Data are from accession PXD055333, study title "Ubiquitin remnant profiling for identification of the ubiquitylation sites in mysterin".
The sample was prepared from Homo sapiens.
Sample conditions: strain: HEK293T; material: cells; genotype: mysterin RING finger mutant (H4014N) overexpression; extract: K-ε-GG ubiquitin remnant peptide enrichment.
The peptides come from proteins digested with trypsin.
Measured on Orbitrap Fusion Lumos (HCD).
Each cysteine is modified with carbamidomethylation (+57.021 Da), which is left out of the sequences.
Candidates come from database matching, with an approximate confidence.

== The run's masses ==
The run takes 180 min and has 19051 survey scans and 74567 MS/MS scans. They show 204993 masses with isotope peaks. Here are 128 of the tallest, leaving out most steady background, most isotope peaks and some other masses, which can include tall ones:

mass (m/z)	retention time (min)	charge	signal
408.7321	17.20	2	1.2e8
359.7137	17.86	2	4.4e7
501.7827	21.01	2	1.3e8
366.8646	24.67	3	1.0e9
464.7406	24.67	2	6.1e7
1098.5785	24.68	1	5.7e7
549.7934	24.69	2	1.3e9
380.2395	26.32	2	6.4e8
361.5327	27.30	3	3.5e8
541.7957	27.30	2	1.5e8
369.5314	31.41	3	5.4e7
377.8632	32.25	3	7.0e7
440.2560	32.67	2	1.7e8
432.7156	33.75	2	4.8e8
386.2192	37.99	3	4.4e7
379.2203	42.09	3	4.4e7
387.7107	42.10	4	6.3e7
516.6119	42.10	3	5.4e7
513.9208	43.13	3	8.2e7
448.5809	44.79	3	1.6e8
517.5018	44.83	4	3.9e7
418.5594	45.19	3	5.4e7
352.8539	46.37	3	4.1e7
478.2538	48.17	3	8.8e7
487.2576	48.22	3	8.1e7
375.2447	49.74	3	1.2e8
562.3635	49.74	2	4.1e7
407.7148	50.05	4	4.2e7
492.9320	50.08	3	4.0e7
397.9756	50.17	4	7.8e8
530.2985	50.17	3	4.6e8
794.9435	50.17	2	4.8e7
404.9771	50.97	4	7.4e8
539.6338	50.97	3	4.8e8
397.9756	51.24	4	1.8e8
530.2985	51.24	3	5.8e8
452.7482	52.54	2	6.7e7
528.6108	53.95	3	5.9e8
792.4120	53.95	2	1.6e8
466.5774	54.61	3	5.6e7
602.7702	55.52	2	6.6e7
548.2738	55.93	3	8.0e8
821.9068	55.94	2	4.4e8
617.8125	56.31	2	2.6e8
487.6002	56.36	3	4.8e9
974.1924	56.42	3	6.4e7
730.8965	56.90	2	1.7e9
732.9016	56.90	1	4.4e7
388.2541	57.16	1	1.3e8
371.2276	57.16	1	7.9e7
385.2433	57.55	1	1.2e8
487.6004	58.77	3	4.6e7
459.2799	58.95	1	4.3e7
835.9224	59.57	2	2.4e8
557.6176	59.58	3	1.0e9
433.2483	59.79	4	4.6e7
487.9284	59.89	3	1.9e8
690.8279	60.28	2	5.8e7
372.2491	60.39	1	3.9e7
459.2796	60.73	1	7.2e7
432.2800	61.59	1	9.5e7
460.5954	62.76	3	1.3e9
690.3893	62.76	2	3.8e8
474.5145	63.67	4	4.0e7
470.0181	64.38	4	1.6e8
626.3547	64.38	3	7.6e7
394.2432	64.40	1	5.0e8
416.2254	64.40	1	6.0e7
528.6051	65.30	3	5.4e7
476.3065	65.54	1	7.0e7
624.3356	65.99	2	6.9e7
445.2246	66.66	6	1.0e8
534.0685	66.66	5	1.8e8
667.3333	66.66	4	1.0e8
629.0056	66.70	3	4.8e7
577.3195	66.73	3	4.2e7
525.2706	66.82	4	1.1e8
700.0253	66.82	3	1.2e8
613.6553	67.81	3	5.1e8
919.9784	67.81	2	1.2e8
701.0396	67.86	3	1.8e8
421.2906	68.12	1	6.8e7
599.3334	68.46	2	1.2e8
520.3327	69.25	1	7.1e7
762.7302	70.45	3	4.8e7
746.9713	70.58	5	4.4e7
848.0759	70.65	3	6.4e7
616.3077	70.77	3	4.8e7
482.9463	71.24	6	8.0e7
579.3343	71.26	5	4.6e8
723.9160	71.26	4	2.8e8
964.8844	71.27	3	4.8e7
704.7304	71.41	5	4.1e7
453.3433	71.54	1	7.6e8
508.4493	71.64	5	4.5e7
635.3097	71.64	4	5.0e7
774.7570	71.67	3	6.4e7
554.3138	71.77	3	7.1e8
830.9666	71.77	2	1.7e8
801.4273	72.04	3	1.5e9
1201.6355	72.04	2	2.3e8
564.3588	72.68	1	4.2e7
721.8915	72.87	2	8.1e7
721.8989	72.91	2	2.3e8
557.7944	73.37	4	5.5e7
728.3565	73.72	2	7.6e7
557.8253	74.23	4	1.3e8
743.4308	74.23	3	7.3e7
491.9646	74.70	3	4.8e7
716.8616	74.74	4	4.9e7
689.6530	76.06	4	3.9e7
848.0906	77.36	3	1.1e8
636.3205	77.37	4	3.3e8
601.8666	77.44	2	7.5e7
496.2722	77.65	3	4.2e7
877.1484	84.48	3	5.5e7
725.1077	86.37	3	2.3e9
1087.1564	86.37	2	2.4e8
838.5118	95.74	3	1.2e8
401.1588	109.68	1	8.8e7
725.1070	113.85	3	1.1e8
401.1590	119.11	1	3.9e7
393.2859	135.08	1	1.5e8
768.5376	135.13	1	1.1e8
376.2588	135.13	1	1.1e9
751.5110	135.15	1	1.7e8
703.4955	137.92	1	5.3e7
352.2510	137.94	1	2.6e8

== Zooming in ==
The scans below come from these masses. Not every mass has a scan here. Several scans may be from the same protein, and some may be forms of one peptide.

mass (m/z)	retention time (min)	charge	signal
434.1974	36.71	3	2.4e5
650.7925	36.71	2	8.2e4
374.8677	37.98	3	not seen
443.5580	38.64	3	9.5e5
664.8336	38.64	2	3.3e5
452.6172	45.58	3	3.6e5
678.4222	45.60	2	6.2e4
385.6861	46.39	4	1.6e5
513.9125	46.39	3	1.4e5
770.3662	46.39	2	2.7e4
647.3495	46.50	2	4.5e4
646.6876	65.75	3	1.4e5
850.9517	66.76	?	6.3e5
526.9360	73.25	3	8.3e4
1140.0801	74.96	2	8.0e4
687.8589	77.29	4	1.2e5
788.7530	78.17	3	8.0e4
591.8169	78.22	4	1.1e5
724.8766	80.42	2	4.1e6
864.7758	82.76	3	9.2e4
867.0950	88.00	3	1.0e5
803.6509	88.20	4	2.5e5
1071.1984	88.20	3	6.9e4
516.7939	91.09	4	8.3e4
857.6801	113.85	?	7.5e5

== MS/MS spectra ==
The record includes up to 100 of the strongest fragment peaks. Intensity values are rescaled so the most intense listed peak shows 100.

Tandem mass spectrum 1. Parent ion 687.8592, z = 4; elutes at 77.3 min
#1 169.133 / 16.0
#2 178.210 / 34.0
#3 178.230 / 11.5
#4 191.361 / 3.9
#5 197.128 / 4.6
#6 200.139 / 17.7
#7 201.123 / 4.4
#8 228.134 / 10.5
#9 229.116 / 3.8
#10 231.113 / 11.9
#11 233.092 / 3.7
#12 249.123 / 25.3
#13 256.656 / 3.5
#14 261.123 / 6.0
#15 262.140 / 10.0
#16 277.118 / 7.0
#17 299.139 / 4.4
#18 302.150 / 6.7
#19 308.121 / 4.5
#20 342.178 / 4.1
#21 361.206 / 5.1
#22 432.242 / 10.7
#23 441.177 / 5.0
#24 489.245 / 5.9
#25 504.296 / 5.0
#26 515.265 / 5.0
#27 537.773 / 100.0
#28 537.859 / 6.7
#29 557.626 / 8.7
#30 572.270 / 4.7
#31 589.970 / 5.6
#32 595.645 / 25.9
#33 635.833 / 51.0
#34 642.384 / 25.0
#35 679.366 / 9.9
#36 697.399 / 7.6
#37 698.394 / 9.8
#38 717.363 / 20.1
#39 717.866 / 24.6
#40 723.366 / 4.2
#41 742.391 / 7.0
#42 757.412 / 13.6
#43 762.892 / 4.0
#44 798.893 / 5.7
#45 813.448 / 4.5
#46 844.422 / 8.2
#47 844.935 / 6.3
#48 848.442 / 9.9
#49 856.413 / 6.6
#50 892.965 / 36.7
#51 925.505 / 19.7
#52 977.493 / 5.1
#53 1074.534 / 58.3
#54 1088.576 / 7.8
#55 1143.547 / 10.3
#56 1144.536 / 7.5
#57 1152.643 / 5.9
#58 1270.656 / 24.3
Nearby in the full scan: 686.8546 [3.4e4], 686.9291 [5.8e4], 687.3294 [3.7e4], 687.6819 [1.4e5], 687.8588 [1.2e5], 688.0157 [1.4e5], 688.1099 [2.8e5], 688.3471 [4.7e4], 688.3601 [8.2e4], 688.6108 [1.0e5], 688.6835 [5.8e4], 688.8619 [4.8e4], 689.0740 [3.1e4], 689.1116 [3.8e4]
Assignments: 848.44 (y7), 977.49 (y8), 489.25 (y8(2+)), 1074.53 (y9), 537.77 (y9(2+)), 1270.66 (y11), 635.83 (y11(2+)), 717.36 (y12(2+)), 798.89 (y13(2+)), 228.13 (b2), 342.18 (b3), 697.40 (b5), 925.51 (b7), 1152.64 (b9), 200.14 (a2), 169.13 (PV-CO internal), 197.13 (PV internal), 201.12 (LS internal), 261.12 (YP internal), 441.18 (NYY internal), 717.87 (y12(2+) M+1)
Candidates, best first: {"NLNK[+114.0429]IIDINYYPVPEACLSNKR": "near certain"}
Source protein: Ribonucleoside-diphosphate reductase large subunit (RRM1, P23921)

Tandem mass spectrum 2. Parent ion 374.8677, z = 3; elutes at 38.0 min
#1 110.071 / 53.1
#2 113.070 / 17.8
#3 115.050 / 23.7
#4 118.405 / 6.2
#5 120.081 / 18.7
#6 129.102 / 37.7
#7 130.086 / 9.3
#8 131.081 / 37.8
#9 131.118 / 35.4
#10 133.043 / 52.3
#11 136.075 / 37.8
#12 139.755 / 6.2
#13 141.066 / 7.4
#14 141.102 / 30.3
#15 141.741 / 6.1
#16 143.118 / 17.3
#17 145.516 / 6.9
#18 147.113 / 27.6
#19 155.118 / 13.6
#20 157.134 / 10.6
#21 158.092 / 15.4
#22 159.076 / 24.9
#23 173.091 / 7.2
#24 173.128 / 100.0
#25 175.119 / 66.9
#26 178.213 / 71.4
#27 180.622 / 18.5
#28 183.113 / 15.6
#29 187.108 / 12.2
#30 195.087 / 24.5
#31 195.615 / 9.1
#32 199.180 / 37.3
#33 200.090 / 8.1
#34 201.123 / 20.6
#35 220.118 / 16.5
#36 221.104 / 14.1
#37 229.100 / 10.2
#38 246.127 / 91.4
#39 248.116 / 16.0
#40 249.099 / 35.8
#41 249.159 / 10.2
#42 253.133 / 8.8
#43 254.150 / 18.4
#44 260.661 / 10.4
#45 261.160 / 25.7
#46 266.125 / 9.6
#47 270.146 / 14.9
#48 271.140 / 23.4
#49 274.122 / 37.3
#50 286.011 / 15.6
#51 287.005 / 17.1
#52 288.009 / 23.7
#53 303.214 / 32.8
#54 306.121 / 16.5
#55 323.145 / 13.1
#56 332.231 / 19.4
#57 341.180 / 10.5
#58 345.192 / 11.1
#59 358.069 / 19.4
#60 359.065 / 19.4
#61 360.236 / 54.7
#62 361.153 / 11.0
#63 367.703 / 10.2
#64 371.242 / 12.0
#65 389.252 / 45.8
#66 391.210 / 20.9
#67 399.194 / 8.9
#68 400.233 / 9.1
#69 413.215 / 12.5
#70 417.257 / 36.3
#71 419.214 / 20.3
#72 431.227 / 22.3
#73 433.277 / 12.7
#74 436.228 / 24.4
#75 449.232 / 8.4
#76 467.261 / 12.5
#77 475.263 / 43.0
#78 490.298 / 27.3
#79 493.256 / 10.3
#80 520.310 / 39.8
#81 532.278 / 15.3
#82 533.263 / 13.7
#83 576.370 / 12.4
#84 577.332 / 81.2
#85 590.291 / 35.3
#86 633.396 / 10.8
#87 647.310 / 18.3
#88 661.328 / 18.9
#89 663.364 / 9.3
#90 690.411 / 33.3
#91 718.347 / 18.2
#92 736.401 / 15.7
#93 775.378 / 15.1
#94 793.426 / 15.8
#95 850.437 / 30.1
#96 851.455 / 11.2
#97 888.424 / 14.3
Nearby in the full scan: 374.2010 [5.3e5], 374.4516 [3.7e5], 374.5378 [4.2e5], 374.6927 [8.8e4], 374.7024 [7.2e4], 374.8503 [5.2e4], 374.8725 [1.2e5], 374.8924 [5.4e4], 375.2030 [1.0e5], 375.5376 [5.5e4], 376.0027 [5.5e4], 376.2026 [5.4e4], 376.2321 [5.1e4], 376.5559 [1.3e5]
Assignments: -
Candidates, best first: none found

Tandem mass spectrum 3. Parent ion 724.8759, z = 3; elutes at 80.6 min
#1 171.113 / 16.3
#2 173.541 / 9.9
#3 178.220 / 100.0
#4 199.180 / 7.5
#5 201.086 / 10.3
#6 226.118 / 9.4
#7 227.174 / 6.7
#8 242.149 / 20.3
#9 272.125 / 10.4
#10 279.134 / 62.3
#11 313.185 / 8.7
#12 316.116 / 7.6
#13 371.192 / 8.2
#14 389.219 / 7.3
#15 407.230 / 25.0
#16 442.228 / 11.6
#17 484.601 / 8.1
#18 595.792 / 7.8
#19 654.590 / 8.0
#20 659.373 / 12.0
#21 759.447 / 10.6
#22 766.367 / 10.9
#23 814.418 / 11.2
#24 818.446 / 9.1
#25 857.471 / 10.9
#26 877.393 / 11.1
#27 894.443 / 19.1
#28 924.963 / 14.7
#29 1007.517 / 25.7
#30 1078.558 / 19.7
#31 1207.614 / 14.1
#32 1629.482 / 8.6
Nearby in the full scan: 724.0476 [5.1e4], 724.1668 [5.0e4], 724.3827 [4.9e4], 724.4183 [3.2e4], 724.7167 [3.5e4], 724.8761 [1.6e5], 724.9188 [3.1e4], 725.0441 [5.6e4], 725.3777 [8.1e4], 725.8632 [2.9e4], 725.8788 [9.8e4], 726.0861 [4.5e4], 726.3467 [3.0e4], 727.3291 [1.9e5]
Assignments: -
Candidates, best first: unidentified

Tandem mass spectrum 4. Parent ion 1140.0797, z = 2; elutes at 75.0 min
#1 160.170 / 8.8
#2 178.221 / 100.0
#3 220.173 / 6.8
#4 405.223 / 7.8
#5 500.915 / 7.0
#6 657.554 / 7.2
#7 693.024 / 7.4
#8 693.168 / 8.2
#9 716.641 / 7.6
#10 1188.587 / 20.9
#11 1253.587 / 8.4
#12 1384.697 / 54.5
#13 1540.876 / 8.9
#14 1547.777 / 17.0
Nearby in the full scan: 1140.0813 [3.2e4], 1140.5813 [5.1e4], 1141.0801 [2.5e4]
Assignments: 1188.59 (y9), 1384.70 (y11), 1547.78 (y12)
Candidates, best first: {"IIDINYYPVPEACLSNK[+114.0429]R": "toss-up"}
Source protein: Ribonucleoside-diphosphate reductase large subunit (RRM1, P23921), if the peptide is right

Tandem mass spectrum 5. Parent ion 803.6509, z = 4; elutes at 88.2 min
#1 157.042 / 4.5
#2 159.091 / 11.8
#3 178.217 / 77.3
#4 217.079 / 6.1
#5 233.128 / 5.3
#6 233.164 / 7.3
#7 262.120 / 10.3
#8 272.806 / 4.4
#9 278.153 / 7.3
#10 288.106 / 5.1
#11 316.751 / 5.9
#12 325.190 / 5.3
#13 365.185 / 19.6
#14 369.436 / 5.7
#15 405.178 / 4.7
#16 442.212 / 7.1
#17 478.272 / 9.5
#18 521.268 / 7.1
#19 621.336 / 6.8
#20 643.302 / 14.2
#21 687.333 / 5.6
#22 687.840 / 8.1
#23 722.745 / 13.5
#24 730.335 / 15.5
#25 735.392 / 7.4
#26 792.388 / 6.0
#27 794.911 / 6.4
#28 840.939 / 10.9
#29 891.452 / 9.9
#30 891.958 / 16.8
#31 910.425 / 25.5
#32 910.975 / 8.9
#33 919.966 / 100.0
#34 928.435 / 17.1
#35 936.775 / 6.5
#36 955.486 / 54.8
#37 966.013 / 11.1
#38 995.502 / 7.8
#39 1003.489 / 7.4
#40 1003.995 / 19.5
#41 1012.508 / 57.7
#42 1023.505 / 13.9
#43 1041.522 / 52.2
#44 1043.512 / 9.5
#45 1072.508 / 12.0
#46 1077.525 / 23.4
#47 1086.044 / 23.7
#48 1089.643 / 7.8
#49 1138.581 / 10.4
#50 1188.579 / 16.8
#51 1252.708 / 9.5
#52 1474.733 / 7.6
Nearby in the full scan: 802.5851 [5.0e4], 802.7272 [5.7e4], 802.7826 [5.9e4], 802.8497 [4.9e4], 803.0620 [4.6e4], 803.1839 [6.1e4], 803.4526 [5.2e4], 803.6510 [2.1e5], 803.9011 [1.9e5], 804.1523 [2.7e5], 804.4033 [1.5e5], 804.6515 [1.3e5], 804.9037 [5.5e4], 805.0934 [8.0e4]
Assignments: 278.15 (y2), 365.19 (y3), 478.27 (y4), 1072.51 (y9), 840.94 (y14(2+)), 891.45 (y15(2+)), 919.97 (y16(2+)), 955.49 (y17(2+)), 1012.51 (y18(2+)), 1086.04 (y19(2+)), 643.30 (b5), 730.34 (b6), 928.44 (b8), 1041.52 (b9), 521.27 (b9(2+)), 1188.58 (b10), 687.33 (b12(2+)), 910.98 (y16-H2O(2+)), 1003.49 (y18-H2O(2+)), 1004.00 (y18-NH3(2+)), 1077.53 (y19-NH3(2+)), 910.43 (b8-H2O), 1023.51 (b9-H2O), 262.12 (FN internal), 159.09 (W immonium), 687.84 (b12(2+) M+1), 891.96 (y15(2+) M+1)
Candidates, best first: {"WFTHASPTLFNAGTNRPQLSSCFLLSMK": "very likely"}
Source protein: Ribonucleoside-diphosphate reductase large subunit (RRM1, P23921)

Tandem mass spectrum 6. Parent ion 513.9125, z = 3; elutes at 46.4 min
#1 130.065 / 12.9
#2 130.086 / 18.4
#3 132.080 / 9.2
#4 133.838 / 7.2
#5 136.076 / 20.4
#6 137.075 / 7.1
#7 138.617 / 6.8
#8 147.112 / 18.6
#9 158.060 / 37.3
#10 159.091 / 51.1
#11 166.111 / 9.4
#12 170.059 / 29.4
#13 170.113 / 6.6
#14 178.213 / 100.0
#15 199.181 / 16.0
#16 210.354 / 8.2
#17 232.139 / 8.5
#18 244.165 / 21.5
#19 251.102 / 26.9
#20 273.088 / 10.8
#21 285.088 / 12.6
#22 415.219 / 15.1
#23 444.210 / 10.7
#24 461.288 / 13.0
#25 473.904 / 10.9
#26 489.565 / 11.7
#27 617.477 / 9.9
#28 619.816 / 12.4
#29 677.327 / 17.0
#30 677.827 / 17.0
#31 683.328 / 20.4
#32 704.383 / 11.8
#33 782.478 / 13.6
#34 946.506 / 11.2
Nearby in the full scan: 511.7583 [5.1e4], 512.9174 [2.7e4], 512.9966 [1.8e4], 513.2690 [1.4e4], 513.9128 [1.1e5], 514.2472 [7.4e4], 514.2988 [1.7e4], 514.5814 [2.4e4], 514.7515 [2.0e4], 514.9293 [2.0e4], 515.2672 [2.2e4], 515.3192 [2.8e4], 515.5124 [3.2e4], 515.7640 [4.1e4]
Assignments: 147.11 (y1), 461.29 (y3), 704.38 (y5), 946.51 (y6), 619.82 (y8(2+)), 677.33 (y9(2+)), 130.09 (y1-NH3), 136.08 (Y immonium), 159.09 (W immonium), 677.83 (y9(2+) M+1)
Candidates, best first: {"WDYEK[+114.0429]NEWKK": "very likely"}
Source protein: Cytochrome c oxidase subunit 4 isoform 1, mitochondrial (COX4I1, P13073)

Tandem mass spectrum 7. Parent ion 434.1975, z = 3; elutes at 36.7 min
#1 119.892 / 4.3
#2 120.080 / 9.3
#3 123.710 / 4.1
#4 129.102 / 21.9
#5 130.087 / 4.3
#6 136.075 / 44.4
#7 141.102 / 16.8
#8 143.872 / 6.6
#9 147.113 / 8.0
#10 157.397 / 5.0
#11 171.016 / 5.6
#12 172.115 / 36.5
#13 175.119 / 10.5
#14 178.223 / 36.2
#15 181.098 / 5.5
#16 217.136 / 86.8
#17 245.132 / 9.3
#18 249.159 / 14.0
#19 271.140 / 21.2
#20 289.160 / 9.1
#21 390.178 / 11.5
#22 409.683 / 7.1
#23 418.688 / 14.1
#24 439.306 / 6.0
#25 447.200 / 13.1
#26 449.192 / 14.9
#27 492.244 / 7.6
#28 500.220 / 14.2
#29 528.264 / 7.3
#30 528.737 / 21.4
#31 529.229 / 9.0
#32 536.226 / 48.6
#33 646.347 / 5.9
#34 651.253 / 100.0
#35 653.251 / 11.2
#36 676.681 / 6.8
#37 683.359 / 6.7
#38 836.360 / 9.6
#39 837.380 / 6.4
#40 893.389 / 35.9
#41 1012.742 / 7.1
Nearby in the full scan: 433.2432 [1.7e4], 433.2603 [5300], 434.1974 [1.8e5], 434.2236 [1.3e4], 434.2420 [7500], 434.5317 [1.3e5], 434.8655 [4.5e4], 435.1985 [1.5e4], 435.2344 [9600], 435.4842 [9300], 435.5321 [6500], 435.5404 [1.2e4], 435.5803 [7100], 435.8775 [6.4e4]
Assignments: 175.12 (y1), 289.16 (y2), 449.19 (y3), 536.23 (y4), 651.25 (y5), 893.39 (y6), 447.20 (y6(2+)), 528.74 (y7(2+)), 245.13 (b2), 217.14 (a2), 136.08 (Y immonium)
Candidates, best first: {"MLYK[+114.0429]DSCNR": "near certain"}
Source protein: Ribonucleoside-diphosphate reductase large subunit (RRM1, P23921)

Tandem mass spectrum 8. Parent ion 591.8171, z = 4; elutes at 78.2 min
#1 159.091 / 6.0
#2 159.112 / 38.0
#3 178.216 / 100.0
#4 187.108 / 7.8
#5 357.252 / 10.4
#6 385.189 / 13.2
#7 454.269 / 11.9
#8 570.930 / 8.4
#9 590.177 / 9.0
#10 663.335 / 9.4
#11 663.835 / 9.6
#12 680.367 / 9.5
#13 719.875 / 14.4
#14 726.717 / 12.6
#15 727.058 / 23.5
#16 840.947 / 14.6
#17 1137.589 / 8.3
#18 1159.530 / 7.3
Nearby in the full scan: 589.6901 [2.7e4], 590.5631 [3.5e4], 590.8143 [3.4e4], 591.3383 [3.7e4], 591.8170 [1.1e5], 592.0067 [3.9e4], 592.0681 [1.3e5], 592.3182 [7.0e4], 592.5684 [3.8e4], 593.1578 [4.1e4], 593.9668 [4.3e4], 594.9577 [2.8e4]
Assignments: 680.37 (y5), 454.27 (y7(2+)), 1137.59 (y9), 663.34 (y11(2+)), 719.88 (y12(2+)), 840.95 (y13(2+)), 726.72 (y17(3+)), 187.11 (b2), 159.11 (a2), 385.19 (PTW internal), 159.09 (W immonium), 663.84 (y11(2+) M+1), 727.06 (y17(3+) M+1)
Candidates, best first: {"SVPTWLK[+114.0429]LTSDDVKEQIYK": "very likely"}
Source protein: Small ribosomal subunit protein uS15 (RPS13, P62277)

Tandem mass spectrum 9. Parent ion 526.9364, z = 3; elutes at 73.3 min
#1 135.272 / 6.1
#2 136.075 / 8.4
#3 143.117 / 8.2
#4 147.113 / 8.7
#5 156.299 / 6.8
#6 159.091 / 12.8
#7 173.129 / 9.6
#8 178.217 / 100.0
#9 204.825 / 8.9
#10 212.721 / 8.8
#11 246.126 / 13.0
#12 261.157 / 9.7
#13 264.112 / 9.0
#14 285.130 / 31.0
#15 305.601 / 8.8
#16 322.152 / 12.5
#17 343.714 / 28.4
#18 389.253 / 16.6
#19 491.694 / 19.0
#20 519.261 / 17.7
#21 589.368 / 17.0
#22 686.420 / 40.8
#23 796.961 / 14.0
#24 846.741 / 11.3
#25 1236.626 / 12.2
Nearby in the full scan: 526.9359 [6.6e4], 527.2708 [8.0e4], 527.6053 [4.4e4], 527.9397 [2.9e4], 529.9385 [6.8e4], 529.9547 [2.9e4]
Assignments: 261.16 (y1), 389.25 (y2), 589.37 (y4), 686.42 (y5), 343.71 (y5(2+)), 322.15 (a2), 136.08 (Y immonium), 159.09 (W immonium)
Candidates, best first: {"WYEWLDPSIKK[+114.0429]": "toss-up", "WYEWLDPSIK[+114.0429]K": "toss-up"}
Same sequence; the site is what is uncertain.
Source protein: Cell division cycle 5-like protein (CDC5L, Q99459)

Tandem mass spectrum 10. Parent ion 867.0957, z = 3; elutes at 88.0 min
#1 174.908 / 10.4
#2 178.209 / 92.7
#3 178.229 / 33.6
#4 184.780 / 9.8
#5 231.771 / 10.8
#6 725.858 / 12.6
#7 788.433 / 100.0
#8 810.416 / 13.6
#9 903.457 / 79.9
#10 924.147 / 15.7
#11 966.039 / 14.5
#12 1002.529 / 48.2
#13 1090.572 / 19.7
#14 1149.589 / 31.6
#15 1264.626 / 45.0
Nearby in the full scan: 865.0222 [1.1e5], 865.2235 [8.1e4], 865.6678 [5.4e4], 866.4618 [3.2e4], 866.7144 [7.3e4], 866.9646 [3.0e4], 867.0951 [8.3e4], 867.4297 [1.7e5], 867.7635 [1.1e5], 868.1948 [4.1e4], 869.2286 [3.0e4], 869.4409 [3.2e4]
Assignments: 788.43 (y7), 903.46 (y8), 1002.53 (y9), 1149.59 (y10), 1264.63 (y11), 1090.57 (b8)
Candidates, best first: {"IQK[+114.0429]LCYGLNMDFVDPAQITMK": "very likely"}
Source protein: Ribonucleoside-diphosphate reductase large subunit (RRM1, P23921)

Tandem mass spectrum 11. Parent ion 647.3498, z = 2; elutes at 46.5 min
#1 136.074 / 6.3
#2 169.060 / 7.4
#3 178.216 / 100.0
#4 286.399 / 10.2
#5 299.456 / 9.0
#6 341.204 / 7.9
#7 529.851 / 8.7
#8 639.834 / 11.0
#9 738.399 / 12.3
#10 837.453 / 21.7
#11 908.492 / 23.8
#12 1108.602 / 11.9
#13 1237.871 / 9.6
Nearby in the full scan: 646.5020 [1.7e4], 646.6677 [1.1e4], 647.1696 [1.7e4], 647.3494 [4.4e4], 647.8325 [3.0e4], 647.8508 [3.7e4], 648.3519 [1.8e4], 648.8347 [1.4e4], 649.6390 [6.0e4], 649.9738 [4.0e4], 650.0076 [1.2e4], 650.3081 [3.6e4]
Assignments: 738.40 (y5), 837.45 (y6), 908.49 (y7), 1108.60 (y9), 169.06 (b2-NH3)
Candidates, best first: {"GQSLAVK[+114.0429]SFSR": "very likely"}
Source protein: Protein BANP (BANP, Q8N9N5)

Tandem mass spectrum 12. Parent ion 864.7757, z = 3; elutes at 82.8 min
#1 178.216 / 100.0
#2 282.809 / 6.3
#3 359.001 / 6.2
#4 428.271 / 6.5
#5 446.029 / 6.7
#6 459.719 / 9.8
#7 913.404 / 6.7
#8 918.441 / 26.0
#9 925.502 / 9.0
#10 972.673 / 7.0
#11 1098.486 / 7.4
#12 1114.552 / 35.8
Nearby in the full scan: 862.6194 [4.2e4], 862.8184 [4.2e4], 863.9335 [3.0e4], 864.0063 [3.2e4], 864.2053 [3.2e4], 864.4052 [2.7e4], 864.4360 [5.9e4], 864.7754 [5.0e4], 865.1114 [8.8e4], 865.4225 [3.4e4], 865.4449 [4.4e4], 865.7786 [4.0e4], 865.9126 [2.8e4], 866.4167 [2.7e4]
Compared with scan 1, the neutral mass is about 156.10 Da lighter. Recurring here: scan 1's b7. Moved by the same mass, divided by the ion's charge: scan 1's y9 to 918.44 (y8 here), y9(2+) to 459.72 (y8(2+) here), y11 to 1114.55 (y10 here).
Assignments: 918.44 (y8), 459.72 (y8(2+)), 1114.55 (y10), 925.50 (b7)
Candidates, best first: {"NLNK[+114.0429]IIDINYYPVPEACLSNK": "toss-up"}
Source protein: Ribonucleoside-diphosphate reductase large subunit (RRM1, P23921), if the peptide is right

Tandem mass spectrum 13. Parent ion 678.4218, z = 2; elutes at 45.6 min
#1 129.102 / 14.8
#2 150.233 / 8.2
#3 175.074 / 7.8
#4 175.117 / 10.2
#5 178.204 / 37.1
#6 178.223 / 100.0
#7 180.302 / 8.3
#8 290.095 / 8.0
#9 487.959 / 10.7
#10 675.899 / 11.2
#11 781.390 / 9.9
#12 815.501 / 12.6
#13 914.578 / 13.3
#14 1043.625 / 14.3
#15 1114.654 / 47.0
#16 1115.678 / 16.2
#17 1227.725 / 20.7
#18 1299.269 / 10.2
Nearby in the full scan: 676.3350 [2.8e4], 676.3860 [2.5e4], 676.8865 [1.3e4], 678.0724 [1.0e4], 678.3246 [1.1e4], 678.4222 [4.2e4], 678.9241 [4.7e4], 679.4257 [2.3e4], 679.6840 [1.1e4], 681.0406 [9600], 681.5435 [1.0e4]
Assignments: 175.12 (y1), 815.50 (y6), 914.58 (y7), 1043.63 (y8), 1114.65 (y9), 1227.73 (y10)
Candidates, best first: {"KLAEVTK[+114.0429]VVVR": "near certain"}
Source protein: Ribonucleoside-diphosphate reductase large subunit (RRM1, P23921)

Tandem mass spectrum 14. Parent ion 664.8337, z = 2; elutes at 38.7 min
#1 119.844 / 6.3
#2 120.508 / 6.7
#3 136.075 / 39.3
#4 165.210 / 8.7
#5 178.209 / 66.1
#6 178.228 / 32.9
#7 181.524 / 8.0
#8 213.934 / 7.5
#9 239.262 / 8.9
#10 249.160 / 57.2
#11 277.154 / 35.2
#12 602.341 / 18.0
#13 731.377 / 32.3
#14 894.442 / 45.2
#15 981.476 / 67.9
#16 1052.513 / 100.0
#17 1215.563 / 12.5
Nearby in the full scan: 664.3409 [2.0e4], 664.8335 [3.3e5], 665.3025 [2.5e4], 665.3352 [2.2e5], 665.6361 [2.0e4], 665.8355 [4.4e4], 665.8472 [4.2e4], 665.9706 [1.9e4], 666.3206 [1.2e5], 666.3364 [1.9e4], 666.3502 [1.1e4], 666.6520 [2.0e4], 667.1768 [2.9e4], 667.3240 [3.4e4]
Assignments: 602.34 (y4), 731.38 (y5), 894.44 (y6), 981.48 (y7), 1052.51 (y8), 1215.56 (y9), 277.15 (b2), 249.16 (a2), 136.08 (Y immonium)
Candidates, best first: {"LYASYEK[+114.0429]QGR": "near certain"}
Source protein: Ribonucleoside-diphosphate reductase large subunit (RRM1, P23921)

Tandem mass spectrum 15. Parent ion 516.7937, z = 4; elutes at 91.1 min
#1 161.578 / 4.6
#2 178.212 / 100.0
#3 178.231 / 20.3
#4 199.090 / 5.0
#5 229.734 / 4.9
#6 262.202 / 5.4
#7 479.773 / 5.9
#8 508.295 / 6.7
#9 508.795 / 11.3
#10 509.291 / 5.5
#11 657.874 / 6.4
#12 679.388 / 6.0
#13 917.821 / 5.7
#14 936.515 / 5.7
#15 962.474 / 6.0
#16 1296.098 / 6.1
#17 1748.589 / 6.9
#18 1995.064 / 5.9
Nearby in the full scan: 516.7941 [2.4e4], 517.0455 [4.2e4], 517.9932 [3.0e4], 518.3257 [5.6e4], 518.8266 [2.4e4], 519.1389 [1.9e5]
Assignments: 679.39 (y5), 936.52 (y8), 508.30 (b10(2+)), 657.87 (b13(2+))
Candidates, best first: {"HRPIGIGVQGLADAFILMR": "toss-up"}
Source protein: Ribonucleoside-diphosphate reductase large subunit (RRM1, P23921), if the peptide is right

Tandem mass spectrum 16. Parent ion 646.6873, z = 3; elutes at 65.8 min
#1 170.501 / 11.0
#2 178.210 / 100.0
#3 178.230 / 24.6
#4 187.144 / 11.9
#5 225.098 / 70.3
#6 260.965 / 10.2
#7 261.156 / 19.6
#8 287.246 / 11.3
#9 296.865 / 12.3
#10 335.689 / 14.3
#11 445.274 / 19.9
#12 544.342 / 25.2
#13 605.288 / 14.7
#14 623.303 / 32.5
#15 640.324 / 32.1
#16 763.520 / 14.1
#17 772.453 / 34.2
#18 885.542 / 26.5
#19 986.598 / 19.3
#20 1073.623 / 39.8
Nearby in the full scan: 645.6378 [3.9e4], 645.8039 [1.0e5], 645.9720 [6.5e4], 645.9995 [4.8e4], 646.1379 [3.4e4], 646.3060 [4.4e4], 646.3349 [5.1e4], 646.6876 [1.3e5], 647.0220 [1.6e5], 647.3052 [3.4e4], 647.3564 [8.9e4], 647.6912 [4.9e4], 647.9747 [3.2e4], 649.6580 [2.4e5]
Assignments: 261.16 (y2), 445.27 (y4), 544.34 (y5), 772.45 (y7), 885.54 (y8), 986.60 (y9), 1073.62 (y10), 225.10 (b2), 623.30 (b6), 605.29 (b6-H2O)
Candidates, best first: {"HSPMVAK[+114.0429]STLDIVLANK": "near certain"}
Source protein: Ribonucleoside-diphosphate reductase large subunit (RRM1, P23921)

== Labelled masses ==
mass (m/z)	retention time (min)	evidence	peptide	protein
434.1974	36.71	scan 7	MLYK[+114.0429]DSCNR	RRM1
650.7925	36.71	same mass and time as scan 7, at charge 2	MLYK[+114.0429]DSCNR	RRM1
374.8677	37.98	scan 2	unassigned	-
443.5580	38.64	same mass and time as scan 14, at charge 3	LYASYEK[+114.0429]QGR	RRM1
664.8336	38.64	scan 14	LYASYEK[+114.0429]QGR	RRM1
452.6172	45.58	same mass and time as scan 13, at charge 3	KLAEVTK[+114.0429]VVVR	RRM1
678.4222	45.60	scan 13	KLAEVTK[+114.0429]VVVR	RRM1
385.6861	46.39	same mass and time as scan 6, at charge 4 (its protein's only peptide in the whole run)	WDYEK[+114.0429]NEWKK	COX4I1 (rests on one peptide)
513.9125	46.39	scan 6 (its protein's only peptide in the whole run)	WDYEK[+114.0429]NEWKK	COX4I1 (rests on one peptide)
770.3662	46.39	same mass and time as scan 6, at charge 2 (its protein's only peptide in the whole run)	WDYEK[+114.0429]NEWKK	COX4I1 (rests on one peptide)
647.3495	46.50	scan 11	GQSLAVK[+114.0429]SFSR	BANP
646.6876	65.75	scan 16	HSPMVAK[+114.0429]STLDIVLANK	RRM1
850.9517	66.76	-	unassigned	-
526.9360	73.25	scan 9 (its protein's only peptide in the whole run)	WYEWLDPSIKK[+114.0429] (site uncertain)	CDC5L (rests on one peptide)
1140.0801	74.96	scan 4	IIDINYYPVPEACLSNK[+114.0429]R (uncertain)	RRM1, if the peptide is right
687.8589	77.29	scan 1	NLNK[+114.0429]IIDINYYPVPEACLSNKR	RRM1
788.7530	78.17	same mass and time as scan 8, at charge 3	SVPTWLK[+114.0429]LTSDDVKEQIYK	RPS13
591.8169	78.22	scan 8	SVPTWLK[+114.0429]LTSDDVKEQIYK	RPS13
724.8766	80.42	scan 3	unassigned	-
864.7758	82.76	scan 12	NLNK[+114.0429]IIDINYYPVPEACLSNK (uncertain)	RRM1, if the peptide is right
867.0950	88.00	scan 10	IQK[+114.0429]LCYGLNMDFVDPAQITMK	RRM1
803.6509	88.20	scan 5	WFTHASPTLFNAGTNRPQLSSCFLLSMK	RRM1
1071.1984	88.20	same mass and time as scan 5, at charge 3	WFTHASPTLFNAGTNRPQLSSCFLLSMK	RRM1
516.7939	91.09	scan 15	HRPIGIGVQGLADAFILMR (uncertain)	RRM1, if the peptide is right
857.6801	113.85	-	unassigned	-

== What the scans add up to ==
- Scans 1, 5, 7, 10, 13, 14 and 16: 7 peptides of Ribonucleoside-diphosphate reductase large subunit (RRM1, P23921). These scans cover residues 22-42, 112-128, 197-224, 370-379, 405-413 and 465-497 of its 792 residues. Scans 4, 12 and 15 may belong here too.